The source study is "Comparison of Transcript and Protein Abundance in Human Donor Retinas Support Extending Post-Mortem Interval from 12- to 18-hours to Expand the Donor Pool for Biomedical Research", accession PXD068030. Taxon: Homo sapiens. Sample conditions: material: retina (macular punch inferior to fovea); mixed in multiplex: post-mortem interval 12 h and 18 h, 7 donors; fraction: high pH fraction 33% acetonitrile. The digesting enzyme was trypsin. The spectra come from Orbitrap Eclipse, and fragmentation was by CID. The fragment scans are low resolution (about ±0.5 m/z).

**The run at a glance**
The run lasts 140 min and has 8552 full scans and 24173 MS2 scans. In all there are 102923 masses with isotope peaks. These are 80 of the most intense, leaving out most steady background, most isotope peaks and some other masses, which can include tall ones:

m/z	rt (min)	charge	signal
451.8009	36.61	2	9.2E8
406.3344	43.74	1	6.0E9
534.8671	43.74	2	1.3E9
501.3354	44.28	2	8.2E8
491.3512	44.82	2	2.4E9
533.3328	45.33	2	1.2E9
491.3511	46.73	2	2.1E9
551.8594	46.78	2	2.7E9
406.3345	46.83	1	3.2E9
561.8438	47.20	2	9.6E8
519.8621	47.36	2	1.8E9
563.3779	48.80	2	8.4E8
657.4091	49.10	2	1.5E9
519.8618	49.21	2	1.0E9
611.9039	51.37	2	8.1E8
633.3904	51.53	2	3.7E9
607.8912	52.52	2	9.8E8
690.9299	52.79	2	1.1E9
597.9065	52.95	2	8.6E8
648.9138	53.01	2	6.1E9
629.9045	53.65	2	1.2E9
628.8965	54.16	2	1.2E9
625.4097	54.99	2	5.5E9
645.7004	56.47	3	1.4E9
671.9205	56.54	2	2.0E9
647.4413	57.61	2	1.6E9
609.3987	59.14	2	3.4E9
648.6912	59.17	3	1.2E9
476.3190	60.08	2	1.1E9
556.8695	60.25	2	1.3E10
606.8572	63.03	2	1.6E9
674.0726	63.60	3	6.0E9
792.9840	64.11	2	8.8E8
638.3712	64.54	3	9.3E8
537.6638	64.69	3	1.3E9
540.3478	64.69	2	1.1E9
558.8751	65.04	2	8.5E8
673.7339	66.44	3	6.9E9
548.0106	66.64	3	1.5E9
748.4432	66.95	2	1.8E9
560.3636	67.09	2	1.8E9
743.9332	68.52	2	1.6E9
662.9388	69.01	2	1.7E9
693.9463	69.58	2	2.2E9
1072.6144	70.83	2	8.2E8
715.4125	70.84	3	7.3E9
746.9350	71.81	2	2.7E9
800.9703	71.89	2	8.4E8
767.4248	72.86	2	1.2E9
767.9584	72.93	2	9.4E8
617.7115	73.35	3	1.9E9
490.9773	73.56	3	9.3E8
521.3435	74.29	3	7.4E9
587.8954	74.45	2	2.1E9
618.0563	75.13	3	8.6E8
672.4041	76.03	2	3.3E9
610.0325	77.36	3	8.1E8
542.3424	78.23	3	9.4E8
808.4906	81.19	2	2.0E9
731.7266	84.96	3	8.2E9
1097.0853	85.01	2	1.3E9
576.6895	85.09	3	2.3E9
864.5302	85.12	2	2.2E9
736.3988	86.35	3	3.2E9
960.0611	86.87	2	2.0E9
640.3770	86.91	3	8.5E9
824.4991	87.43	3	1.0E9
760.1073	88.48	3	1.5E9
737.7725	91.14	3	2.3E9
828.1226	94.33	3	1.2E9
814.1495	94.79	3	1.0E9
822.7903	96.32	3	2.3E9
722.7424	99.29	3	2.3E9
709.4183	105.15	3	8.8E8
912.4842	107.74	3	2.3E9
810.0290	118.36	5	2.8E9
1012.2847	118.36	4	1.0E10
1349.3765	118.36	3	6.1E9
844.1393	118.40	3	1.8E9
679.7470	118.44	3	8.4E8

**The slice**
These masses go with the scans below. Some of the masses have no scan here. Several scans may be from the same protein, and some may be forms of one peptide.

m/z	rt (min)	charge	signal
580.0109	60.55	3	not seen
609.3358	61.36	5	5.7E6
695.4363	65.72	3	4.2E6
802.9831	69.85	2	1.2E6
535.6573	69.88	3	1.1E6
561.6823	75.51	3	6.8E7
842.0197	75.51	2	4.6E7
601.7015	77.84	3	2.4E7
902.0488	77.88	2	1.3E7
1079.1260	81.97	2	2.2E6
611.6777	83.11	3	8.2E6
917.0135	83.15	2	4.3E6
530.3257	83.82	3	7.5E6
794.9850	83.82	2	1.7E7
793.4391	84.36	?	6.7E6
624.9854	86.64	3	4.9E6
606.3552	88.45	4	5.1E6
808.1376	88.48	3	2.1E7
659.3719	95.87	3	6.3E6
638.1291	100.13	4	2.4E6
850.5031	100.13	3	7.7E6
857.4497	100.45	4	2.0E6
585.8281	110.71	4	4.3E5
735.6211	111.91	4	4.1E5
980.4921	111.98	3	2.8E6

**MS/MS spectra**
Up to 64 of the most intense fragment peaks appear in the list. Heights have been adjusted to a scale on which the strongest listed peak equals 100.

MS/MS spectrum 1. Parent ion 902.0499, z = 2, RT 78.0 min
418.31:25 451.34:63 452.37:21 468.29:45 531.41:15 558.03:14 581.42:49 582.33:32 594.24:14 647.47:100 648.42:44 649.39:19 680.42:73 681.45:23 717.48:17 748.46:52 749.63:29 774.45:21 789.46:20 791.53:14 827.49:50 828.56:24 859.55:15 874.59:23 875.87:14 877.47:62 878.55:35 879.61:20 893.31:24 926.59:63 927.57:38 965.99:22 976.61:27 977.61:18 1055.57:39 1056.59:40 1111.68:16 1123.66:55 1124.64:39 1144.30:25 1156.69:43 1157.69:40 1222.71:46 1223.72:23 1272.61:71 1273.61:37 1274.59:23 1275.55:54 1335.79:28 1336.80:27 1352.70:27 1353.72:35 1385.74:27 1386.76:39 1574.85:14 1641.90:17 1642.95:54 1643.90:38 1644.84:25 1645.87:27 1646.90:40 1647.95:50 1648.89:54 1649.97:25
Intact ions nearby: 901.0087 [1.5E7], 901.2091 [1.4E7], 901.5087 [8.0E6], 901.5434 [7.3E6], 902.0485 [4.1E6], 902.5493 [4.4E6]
Peptide: [TMTpro]-YIVFVETPVK[TMTpro]
Assignment confidence: very strong, 99%
Labelled peaks:
451.34 → y(1)
452.37 → y(1) iso1
468.29 → b(1)
581.42 → b(2)
647.47 → y(3)
648.42 → y(3) iso1
680.42 → b(3)
681.45 → b(3) iso1
748.46 → y(4)
749.63 → y(4) iso1
827.49 → b(4)
828.56 → b(4) iso1
859.55 → y(5)-H2O
877.47 → y(5)
878.55 → y(5) iso1
893.31 → p-H2O^2
926.59 → b(5)
927.57 → b(5) iso1
976.61 → y(6)
977.61 → y(6) iso1
1055.57 → b(6)
1123.66 → y(7)
1124.64 → y(7) iso1
1156.69 → b(7)
1222.71 → y(8)
1223.72 → y(8) iso1
1335.79 → y(9)
1336.80 → y(9) iso1
1352.70 → b(9)

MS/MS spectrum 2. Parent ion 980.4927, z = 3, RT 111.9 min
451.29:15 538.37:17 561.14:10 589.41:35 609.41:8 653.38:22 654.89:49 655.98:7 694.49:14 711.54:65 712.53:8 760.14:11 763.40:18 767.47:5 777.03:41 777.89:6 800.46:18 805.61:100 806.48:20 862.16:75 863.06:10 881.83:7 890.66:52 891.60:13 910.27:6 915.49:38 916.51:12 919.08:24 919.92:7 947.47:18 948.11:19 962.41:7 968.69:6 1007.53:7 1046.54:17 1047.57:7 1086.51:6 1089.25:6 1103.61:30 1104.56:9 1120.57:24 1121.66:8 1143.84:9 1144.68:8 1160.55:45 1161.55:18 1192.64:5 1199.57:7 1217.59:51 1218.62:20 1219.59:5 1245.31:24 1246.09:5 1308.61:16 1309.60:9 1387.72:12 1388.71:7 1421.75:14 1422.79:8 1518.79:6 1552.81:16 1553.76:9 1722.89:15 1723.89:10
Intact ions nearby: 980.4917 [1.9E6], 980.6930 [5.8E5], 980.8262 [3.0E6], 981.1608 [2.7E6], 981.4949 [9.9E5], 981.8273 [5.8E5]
Peptide: [TMTpro]-AGQSDPFLGMIMGLGGGMDFDSK[TMTpro]
Assignment confidence: very strong, 99%
Labelled peaks:
451.29 → y(1)
538.37 → y(2)
589.41 → b(9)^2
609.41 → y(9)^2
653.38 → y(3)
654.89 → b(10)^2
694.49 → y(11)^2
711.54 → b(11)^2
760.14 → y(12)^2
763.40 → b(5)
777.03 → b(12)^2
800.46 → y(4)
805.61 → b(13)^2
862.16 → b(14)^2
890.66 → b(15)^2
915.49 → y(5)
916.51 → y(5) iso1
919.08 → b(16)^2
947.47 → b(17)^2
1007.53 → b(7)
1046.54 → y(6)
1047.57 → y(6) iso1
1086.51 → y(7)-NH3
1089.25 → y(18)^2
1103.61 → y(7) or b(8)-NH3
1120.57 → b(8)
1121.66 → b(8) iso1
1160.55 → y(8)
1161.55 → y(8) iso1
1192.64 → b(21)-H2O^2
1199.57 → y(9)-H2O
1217.59 → y(9)
1218.62 → y(9) iso1
1245.31 → b(22)^2 or y(21)-H2O^2
1308.61 → b(10)
1309.60 → b(10) iso1
1387.72 → y(11)
1388.71 → y(11) iso1
1421.75 → b(11)
1422.79 → b(11) iso1
1518.79 → y(12)
1552.81 → b(12)
1553.76 → b(12) iso1
1722.89 → b(14)
1723.89 → b(14) iso1

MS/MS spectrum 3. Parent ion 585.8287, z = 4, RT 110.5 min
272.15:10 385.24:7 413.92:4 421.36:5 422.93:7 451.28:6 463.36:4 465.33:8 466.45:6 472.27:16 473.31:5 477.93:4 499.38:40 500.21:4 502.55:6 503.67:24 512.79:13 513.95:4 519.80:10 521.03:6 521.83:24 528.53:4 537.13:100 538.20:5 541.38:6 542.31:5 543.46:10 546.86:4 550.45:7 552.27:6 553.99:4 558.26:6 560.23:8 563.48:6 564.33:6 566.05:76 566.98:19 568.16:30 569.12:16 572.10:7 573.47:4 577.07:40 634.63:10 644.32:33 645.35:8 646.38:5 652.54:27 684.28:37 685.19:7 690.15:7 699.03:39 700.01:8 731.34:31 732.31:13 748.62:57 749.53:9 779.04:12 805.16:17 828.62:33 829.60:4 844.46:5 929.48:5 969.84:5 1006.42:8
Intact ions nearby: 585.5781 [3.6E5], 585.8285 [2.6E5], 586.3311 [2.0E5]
Peptide: [TMTpro]-DGHNLISLLEVLSGDSLPR via the M+1 peak
Assignment confidence: very strong, 99%
Labelled peaks:
272.15 → y(2)
385.24 → y(3)
472.27 → y(4)
473.31 → y(4) iso1
537.13 → y(10)^2
634.63 → b(9)^2
644.32 → y(6)
645.35 → y(6) iso1
699.03 → b(10)^2
731.34 → y(7)
732.31 → y(7) iso1
748.62 → b(11)^2
805.16 → b(12)^2
844.46 → y(8)

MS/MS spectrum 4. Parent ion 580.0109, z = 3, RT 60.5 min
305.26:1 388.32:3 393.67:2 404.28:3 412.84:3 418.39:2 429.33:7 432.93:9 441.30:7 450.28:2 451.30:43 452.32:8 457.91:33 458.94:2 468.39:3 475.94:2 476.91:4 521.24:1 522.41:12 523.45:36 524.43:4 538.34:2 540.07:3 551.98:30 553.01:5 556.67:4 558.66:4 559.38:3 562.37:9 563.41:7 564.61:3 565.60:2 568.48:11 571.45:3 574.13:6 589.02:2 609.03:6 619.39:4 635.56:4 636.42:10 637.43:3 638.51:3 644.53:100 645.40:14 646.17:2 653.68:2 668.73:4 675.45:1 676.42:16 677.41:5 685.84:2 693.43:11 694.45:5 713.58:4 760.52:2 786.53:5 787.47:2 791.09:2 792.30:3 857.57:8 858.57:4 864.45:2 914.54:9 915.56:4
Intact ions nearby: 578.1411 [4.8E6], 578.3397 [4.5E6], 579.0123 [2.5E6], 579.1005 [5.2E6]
Peptide: [TMTpro]-LSAPLAGMGNAK[TMTpro]
Assignment confidence: very strong, 99%
Labelled peaks:
429.33 → b(6)^2
432.93 → y(6)-NH3^2
441.30 → y(6)^2
451.30 → y(1)
452.32 → y(1) iso1
457.91 → b(7)^2
476.91 → y(7)^2
522.41 → y(2)
523.45 → b(8)^2
551.98 → b(9)^2
619.39 → y(3)-NH3
636.42 → y(3)
637.43 → y(3) iso1
644.53 → b(11)^2
676.42 → y(4)-NH3
677.41 → y(4)-NH3 iso1
693.43 → y(4)
694.45 → y(4) iso1
786.53 → b(5)
787.47 → b(5) iso1
857.57 → b(6)
858.57 → b(6) iso1
914.54 → b(7)
915.56 → b(7) iso1

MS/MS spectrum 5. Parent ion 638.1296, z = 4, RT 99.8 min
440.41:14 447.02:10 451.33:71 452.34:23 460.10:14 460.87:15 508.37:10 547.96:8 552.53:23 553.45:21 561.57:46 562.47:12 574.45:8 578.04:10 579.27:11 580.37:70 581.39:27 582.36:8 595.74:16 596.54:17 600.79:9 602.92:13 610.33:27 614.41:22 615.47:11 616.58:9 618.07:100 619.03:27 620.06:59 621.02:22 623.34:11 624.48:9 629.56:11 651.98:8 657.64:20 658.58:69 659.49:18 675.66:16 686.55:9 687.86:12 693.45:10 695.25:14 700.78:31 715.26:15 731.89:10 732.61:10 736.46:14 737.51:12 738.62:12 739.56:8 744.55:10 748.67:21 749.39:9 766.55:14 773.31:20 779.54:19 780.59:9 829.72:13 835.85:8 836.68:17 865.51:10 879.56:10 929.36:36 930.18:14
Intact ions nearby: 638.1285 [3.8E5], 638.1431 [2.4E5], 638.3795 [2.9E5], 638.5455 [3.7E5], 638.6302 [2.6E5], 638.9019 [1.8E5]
Peptide: [TMTpro]-LYQGINQLPNVIQALEK[TMTpro]
Assignment confidence: very strong, 99%
Labelled peaks:
451.33 → y(1)
452.34 → y(1) iso1
561.57 → b(7)^2
580.37 → y(2)
618.07 → b(8)^2
658.58 → y(9)^2
693.45 → y(3)
766.55 → b(4)
829.72 → b(12)^2
879.56 → b(5)
929.36 → b(14)^2

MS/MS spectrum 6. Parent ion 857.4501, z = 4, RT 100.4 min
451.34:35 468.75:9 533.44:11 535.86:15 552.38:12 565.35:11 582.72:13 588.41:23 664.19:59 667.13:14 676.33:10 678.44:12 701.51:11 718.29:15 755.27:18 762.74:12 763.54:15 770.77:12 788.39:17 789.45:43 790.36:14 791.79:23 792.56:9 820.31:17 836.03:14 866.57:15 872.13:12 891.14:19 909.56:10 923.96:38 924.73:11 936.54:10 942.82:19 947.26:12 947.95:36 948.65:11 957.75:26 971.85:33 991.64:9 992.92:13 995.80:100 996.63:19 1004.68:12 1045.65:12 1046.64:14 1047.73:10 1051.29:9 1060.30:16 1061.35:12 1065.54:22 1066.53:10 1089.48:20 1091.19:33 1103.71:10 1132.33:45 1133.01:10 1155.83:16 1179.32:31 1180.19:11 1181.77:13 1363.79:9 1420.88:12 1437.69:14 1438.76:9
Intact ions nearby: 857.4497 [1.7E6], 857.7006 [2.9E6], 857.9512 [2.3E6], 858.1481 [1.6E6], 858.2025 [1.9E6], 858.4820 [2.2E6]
Peptide: [TMTpro]-C[Carbamidomethyl]GPGLFEVGSEPFYHLFDGQALLHK[TMTpro]
Assignment confidence: very strong, 99%
Labelled peaks:
451.34 → y(1)
535.86 → y(7)^2
588.41 → y(2)
664.19 → y(14)^3
667.13 → y(9)^2
676.33 → b(4)
701.51 → y(3)
755.27 → y(17)^3
788.39 → y(18)^3
789.45 → b(5)
790.36 → b(5) iso1
936.54 → b(6)
947.26 → y(13)^2
991.64 → b(15)^2
995.80 → y(14)^2
1060.30 → y(15)^2
1065.54 → b(7)
1066.53 → b(7) iso1
1103.71 → y(16)^2
1132.33 → y(17)^2
1179.32 → b(18)^2
1181.77 → y(18)^2
1363.79 → b(22)^2
1437.69 → b(11)
1438.76 → b(11) iso1

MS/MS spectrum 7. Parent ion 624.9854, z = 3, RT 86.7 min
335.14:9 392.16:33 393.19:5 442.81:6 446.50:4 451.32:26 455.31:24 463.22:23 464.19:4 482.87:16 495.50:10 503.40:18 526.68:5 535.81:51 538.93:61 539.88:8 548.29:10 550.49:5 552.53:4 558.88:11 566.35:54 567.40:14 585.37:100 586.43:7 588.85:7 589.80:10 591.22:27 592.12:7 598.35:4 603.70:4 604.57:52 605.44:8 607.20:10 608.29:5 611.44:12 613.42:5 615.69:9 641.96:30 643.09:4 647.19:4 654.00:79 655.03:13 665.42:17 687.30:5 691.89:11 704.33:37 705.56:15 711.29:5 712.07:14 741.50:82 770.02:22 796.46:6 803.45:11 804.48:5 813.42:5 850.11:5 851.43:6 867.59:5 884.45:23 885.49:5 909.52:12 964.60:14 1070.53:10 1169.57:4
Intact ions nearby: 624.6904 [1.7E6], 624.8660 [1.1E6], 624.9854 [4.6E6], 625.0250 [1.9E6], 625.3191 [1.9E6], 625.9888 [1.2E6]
Peptide: [TMTpro]-VDMYAWVLQAGC[Carbamidomethyl]R
Assignment confidence: strong, 90%
Labelled peaks:
335.14 → y(2)
392.16 → y(3)
393.19 → y(3) iso1
463.22 → y(4)
464.19 → y(4) iso1
495.50 → y(8)^2
535.81 → b(6)^2
585.37 → b(7)^2
591.22 → y(5)
592.12 → y(5) iso1
641.96 → b(8)^2
687.30 → y(6)-NH3
704.33 → y(6)
741.50 → b(10)^2
770.02 → b(11)^2
803.45 → y(7)
804.48 → y(7) iso1
813.42 → b(4)
850.11 → b(12)^2
884.45 → b(5)
885.49 → b(5) iso1
1070.53 → b(6)
1169.57 → b(7)

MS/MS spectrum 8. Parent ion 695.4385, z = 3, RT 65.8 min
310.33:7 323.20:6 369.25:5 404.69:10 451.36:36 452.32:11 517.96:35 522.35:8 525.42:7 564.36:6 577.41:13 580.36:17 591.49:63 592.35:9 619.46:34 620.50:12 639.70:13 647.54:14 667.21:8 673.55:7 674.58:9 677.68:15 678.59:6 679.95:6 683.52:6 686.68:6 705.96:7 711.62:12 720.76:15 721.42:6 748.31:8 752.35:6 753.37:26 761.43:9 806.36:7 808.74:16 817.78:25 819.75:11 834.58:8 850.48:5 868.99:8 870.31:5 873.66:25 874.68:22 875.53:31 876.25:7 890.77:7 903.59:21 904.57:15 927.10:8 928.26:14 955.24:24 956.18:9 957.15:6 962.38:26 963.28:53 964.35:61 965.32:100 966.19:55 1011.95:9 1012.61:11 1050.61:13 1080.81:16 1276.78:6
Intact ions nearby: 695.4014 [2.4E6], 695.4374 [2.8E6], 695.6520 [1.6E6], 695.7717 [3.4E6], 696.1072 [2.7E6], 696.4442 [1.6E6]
Peptide: [TMTpro]-K[TMTpro]APEFPILEK[TMTpro]
Assignment confidence: very strong, 98%
Labelled peaks:
369.25 → b(1)^2
404.69 → b(2)^2
451.36 → y(1)
517.96 → b(4)^2
580.36 → y(2)
591.49 → b(5)^2
674.58 → y(9)^2
753.37 → b(8)^2
806.36 → y(4)
808.74 → b(2) or b(9)-H2O^2
817.78 → b(9)^2
903.59 → y(5)
904.57 → y(5) iso1
1050.61 → y(6)
1276.78 → y(8)

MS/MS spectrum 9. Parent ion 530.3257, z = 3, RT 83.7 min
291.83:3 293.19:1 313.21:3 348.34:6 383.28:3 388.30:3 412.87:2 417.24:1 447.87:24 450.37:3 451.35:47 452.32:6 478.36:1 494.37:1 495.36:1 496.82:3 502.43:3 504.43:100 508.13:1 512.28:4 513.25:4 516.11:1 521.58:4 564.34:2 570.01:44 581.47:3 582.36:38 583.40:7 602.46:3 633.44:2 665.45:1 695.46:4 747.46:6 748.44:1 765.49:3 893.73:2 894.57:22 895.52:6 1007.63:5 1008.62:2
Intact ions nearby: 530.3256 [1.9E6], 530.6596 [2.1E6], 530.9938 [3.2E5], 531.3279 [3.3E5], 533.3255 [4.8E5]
Peptide: [TMTpro]-IALYELMK[TMTpro]
Assignment confidence: very strong, 99%
Labelled peaks:
291.83 → y(2)^2
348.34 → y(3)^2
383.28 → b(4)^2
447.87 → b(5)^2
451.35 → y(1)
452.32 → y(1) iso1
504.43 → b(6)^2
564.34 → y(2)-H2O
570.01 → b(7)^2
582.36 → y(2)
583.40 → y(2) iso1
602.46 → b(3)
695.46 → y(3)
747.46 → b(4)-H2O
748.44 → b(4)-H2O iso1
765.49 → b(4)
894.57 → b(5)
895.52 → b(5) iso1
1007.63 → b(6)
1008.62 → b(6) iso1

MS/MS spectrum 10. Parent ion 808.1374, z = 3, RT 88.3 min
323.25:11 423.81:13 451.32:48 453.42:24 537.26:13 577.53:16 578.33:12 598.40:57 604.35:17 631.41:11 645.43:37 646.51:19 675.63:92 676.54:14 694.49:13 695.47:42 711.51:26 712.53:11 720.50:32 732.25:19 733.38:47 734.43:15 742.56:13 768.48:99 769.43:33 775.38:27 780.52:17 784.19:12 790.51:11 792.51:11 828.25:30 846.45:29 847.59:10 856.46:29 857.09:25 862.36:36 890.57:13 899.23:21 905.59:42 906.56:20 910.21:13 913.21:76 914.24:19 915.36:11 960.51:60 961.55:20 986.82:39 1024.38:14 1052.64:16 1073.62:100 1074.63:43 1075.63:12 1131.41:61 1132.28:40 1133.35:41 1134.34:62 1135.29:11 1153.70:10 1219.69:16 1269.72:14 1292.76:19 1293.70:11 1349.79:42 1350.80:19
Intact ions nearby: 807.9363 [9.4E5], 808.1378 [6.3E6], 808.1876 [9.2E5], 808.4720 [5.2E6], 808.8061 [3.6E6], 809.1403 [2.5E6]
Peptide: [TMTpro]-AEVEINIPVTFHGLFK[TMTpro]
Assignment confidence: very strong, 99%
Labelled peaks:
451.32 → y(1)
453.42 → y(5)^2
598.40 → y(2)
604.35 → b(3)
675.63 → y(9)^2
694.49 → y(3)-NH3
711.51 → y(3)
712.53 → y(3) iso1
732.25 → y(10)^2
733.38 → b(4)
734.43 → b(4) iso1
768.48 → y(4)
769.43 → y(4) iso1
828.25 → b(12)^2
846.45 → b(5)
847.59 → b(5) iso1
856.46 → b(13)^2
905.59 → y(5)
906.56 → y(5) iso1
910.21 → y(13)^2
913.21 → b(14)^2
960.51 → b(6)
961.55 → b(6) iso1
986.82 → b(15)^2
1024.38 → y(15)^2
1052.64 → y(6)
1073.62 → b(7)
1074.63 → b(7) iso1
1153.70 → y(7)
1269.72 → b(9)
1349.79 → y(9)
1350.80 → y(9) iso1

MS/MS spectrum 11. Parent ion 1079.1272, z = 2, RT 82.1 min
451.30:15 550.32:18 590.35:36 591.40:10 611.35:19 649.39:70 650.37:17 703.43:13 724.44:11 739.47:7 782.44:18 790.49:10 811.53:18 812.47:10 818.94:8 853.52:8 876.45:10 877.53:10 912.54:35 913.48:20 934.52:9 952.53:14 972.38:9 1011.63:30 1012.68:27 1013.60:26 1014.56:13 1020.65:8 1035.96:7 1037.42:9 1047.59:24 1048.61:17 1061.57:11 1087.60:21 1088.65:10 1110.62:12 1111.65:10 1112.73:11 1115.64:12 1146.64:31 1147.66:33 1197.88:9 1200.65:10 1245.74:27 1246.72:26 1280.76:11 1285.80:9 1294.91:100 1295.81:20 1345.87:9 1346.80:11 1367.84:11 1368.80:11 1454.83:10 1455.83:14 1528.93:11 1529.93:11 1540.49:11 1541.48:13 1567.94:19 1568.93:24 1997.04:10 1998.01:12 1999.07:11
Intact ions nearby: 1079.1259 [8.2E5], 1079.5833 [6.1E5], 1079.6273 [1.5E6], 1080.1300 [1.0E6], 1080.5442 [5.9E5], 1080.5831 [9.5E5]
Peptide: [TMTpro]-GLDLSSGLVVTSLC[Carbamidomethyl]K[TMTpro]
Assignment confidence: very strong, 99%
Labelled peaks:
451.30 → y(1)
590.35 → b(3)
591.40 → b(3) iso1
611.35 → y(2)
703.43 → b(4)
724.44 → y(3)
790.49 → b(5)
811.53 → y(4)
812.47 → y(4) iso1
877.53 → b(6)
912.54 → y(5)
913.48 → y(5) iso1
934.52 → b(7)
1011.63 → y(6)
1047.59 → b(8)
1048.61 → b(8) iso1
1110.62 → y(7)
1111.65 → y(7) iso1
1146.64 → b(9)
1245.74 → b(10)
1246.72 → b(10) iso1
1280.76 → y(9)
1346.80 → b(11)
1367.84 → y(10)
1368.80 → y(10) iso1
1454.83 → y(11)
1528.93 → b(13)-H2O
1567.94 → y(12)

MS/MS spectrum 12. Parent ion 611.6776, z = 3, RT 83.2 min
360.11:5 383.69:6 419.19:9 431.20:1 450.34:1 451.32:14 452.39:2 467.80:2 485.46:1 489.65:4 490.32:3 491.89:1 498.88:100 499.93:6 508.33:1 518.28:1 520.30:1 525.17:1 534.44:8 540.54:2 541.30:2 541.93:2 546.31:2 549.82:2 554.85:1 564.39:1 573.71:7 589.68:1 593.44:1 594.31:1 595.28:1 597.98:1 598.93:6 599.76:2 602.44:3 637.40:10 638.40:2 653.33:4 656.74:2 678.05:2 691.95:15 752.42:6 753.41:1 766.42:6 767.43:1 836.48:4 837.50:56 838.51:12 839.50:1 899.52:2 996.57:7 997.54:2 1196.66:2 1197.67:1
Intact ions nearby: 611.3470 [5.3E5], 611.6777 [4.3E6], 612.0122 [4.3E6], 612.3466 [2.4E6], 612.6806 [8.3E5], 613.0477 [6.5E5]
Peptide: [TMTpro]-ANYLAPFDWK[TMTpro]
Assignment confidence: very strong, 99%
Labelled peaks:
419.19 → b(5)^2
451.32 → y(1)
452.39 → y(1) iso1
467.80 → b(6)^2
490.32 → b(2)
498.88 → y(5)^2
534.44 → y(6)^2
541.30 → b(7)^2
598.93 → b(8)^2
637.40 → y(2)
638.40 → y(2) iso1
653.33 → b(3)
691.95 → b(9)^2
752.42 → y(3)
753.41 → y(3) iso1
766.42 → b(4)
767.43 → b(4) iso1
837.50 → b(5)
838.51 → b(5) iso1
996.57 → y(5)
997.54 → y(5) iso1
1196.66 → b(8)
1197.67 → b(8) iso1

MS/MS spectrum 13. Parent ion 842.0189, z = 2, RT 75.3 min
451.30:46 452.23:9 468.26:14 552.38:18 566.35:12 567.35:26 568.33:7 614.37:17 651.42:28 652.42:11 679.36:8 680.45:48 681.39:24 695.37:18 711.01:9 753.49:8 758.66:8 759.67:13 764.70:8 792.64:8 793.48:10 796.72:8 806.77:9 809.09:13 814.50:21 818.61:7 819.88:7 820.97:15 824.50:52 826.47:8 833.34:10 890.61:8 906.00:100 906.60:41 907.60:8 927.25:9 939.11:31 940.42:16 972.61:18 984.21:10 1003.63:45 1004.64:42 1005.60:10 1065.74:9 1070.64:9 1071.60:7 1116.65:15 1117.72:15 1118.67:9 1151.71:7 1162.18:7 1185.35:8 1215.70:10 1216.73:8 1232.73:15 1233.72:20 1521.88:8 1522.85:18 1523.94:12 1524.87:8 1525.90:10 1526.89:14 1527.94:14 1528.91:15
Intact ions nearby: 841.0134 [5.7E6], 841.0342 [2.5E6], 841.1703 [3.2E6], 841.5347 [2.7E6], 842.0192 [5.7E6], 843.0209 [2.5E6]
Peptide: [TMTpro]-YVLPLNIDK[TMTpro]
Assignment confidence: very strong, 99%
Labelled peaks:
451.30 → y(1)
452.23 → y(1) iso1
468.26 → b(1)
566.35 → y(2)
567.35 → b(2)
568.33 → b(2) iso1
679.36 → y(3)
680.45 → b(3)
681.39 → b(3) iso1
793.48 → y(4)
890.61 → b(5)
906.60 → y(5)
907.60 → y(5) iso1
1003.63 → y(6)
1116.65 → y(7)
1117.72 → b(7)
1118.67 → b(7) iso1
1215.70 → y(8) or b(8)-NH3
1232.73 → b(8)

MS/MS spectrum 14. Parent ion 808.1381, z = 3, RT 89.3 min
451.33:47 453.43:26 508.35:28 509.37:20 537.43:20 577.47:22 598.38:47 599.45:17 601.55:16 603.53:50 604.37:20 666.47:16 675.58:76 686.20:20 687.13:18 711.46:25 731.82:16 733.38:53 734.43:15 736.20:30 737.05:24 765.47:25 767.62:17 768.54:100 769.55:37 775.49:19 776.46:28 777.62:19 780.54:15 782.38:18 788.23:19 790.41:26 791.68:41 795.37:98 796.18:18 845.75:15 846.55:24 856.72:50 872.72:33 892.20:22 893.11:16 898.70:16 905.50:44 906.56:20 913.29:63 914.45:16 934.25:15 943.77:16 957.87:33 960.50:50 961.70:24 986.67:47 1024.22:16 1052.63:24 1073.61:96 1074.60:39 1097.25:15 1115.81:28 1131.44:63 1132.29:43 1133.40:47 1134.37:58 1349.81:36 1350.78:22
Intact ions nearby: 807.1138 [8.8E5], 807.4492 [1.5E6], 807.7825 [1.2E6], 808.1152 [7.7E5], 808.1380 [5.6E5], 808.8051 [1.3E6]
The same precursor as scan 10. Shared peaks include that scan's y(4), y(5), y(5)^2, y(6), y(9), y(9)^2, y(10)^2 and y(15)^2.
Peptide: [TMTpro]-AEVEINIPVTFHGLFK[TMTpro]
Assignment confidence: very strong, 99%
Labelled peaks:
451.33 → y(1)
453.43 → y(5)^2
598.38 → y(2)
599.45 → y(2) iso1
666.47 → y(9)-H2O^2
675.58 → y(9)^2
686.20 → b(10)^2
711.46 → y(3)
731.82 → y(10)^2
733.38 → b(4)
734.43 → b(4) iso1
768.54 → y(4)
769.55 → y(4) iso1
845.75 → y(12)^2
846.55 → b(5)
856.72 → b(13)^2
905.50 → y(5)
906.56 → y(5) iso1
913.29 → b(14)^2
960.50 → b(6)
986.67 → b(15)^2
1024.22 → y(15)^2
1052.63 → y(6)
1073.61 → b(7)
1074.60 → b(7) iso1
1349.81 → y(9)
1350.78 → y(9) iso1

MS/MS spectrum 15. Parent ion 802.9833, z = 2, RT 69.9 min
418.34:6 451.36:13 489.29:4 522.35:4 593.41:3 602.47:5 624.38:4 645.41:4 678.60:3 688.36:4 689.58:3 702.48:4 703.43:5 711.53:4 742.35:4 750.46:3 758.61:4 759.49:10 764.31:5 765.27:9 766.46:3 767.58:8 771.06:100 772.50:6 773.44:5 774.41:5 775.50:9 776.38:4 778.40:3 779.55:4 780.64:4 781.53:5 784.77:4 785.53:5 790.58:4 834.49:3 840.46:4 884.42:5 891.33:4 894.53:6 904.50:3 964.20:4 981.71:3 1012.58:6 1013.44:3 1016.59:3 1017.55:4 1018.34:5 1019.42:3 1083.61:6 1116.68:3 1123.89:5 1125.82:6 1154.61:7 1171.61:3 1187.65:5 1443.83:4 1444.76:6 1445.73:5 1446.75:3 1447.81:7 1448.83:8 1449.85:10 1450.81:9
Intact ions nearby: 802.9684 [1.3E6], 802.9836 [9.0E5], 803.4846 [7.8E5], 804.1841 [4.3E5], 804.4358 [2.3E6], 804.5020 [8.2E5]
Relative to scan 9, this peptide measures about 16.00 Da heavier. The peaks in common include that scan's b(3), b(5) and y(1). Shifted by that mass: scan 9's y(3) to 711.53.
Peptide: [TMTpro]-IALYELM[Oxidation]K[TMTpro]
Assignment confidence: strong, 90%
Labelled peaks:
418.34 → b(1)
451.36 → y(1)
489.29 → b(2)
602.47 → b(3)
711.53 → y(3)
840.46 → y(4)
894.53 → b(5)
1116.68 → y(6)
1154.61 → b(7)
1187.65 → y(7)

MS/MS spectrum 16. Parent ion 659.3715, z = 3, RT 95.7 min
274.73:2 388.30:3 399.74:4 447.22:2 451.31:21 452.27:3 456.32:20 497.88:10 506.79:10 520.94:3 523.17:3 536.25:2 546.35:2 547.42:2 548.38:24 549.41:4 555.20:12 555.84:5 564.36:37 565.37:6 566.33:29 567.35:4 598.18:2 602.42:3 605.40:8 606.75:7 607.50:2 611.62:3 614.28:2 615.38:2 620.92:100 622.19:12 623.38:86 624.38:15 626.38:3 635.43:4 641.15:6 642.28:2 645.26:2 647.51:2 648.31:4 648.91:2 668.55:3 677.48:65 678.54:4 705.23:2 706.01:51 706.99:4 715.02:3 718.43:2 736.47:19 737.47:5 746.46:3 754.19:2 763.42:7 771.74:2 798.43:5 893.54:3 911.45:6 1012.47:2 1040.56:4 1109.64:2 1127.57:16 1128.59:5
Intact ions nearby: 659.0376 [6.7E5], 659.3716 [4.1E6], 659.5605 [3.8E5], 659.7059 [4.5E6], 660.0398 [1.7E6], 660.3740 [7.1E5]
Peptide: [TMTpro]-MAQYLTDILGDK[TMTpro]
Assignment confidence: very strong, 99%
Labelled peaks:
451.31 → y(1)
452.27 → y(1) iso1
456.32 → b(5)^2
497.88 → b(6)-H2O^2
506.79 → b(6)^2
548.38 → y(2)-H2O
555.20 → b(7)-H2O^2
564.36 → b(7)^2
566.33 → y(2)
567.35 → y(2) iso1
605.40 → y(3)-H2O
620.92 → b(8)^2
623.38 → y(3)
624.38 → y(3) iso1
635.43 → b(3)
677.48 → b(9)^2
706.01 → b(10)^2
718.43 → y(4)-H2O
736.47 → y(4)
737.47 → y(4) iso1
763.42 → b(11)^2
798.43 → b(4)
893.54 → b(5)-H2O
911.45 → b(5)
1012.47 → b(6)
1127.57 → b(7)
1128.59 → b(7) iso1

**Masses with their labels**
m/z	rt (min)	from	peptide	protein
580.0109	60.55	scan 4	[TMTpro]-LSAPLAGMGNAK[TMTpro]	CLASP2
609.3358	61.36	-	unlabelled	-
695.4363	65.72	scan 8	[TMTpro]-K[TMTpro]APEFPILEK[TMTpro]	BBS4
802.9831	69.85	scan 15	[TMTpro]-IALYELM[Oxidation]K[TMTpro]	CLASP2
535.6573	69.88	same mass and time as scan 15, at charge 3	[TMTpro]-IALYELM[Oxidation]K[TMTpro]	CLASP2
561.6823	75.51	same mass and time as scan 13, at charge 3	[TMTpro]-YVLPLNIDK[TMTpro]	RPE65
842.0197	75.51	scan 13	[TMTpro]-YVLPLNIDK[TMTpro]	RPE65
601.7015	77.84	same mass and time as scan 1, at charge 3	[TMTpro]-YIVFVETPVK[TMTpro]	RPE65
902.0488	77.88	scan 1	[TMTpro]-YIVFVETPVK[TMTpro]	RPE65
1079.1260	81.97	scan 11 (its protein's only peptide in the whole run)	[TMTpro]-GLDLSSGLVVTSLC[Carbamidomethyl]K[TMTpro]	ARL2BP (rests on one peptide)
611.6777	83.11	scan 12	[TMTpro]-ANYLAPFDWK[TMTpro]	BBS4
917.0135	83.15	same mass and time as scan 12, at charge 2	[TMTpro]-ANYLAPFDWK[TMTpro]	BBS4
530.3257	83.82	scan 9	[TMTpro]-IALYELMK[TMTpro]	CLASP2
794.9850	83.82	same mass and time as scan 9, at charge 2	[TMTpro]-IALYELMK[TMTpro]	CLASP2
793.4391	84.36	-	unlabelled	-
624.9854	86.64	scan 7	[TMTpro]-VDMYAWVLQAGC[Carbamidomethyl]R	PLCH2
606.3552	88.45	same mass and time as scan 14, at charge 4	[TMTpro]-AEVEINIPVTFHGLFK[TMTpro]	RPE65
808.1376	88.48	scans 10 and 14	[TMTpro]-AEVEINIPVTFHGLFK[TMTpro]	RPE65
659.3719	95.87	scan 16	[TMTpro]-MAQYLTDILGDK[TMTpro]	PLCH2
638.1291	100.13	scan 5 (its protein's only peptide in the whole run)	[TMTpro]-LYQGINQLPNVIQALEK[TMTpro]	MSH2 (rests on one peptide)
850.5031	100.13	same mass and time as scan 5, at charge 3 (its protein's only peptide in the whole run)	[TMTpro]-LYQGINQLPNVIQALEK[TMTpro]	MSH2 (rests on one peptide)
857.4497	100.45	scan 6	[TMTpro]-C[Carbamidomethyl]GPGLFEVGSEPFYHLFDGQALLHK[TMTpro]	RPE65
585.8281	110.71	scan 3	[TMTpro]-DGHNLISLLEVLSGDSLPR via the M+1 peak	PLEC
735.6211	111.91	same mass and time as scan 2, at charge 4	[TMTpro]-AGQSDPFLGMIMGLGGGMDFDSK[TMTpro]	SIRT2
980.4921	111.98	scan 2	[TMTpro]-AGQSDPFLGMIMGLGGGMDFDSK[TMTpro]	SIRT2

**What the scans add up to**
- Scans 1, 6, 10, 13 and 14: 4 peptides of Retinoid isomerohydrolase (RPE65, Q16518). These scans cover residues 45-69, 249-258, 368-376 and 516-531 of its 533 residues.
- Scans 4, 9 and 15: 2 peptides of CLIP-associating protein 2 (CLASP2, O75122). These scans cover residues 429-440 and 1079-1086 of its 1294 residues.
- Scans 7 and 16: 2 peptides of 1-phosphatidylinositol 4,5-bisphosphate phosphodiesterase eta-2 (PLCH2, O75038). These scans cover residues 356-368 and 431-442 of its 1416 residues.
- Scans 8 and 12: 2 peptides of BBSome complex member BBS4 (BBS4, Q96RK4). These scans cover residues 25-34 and 296-305 of its 519 residues.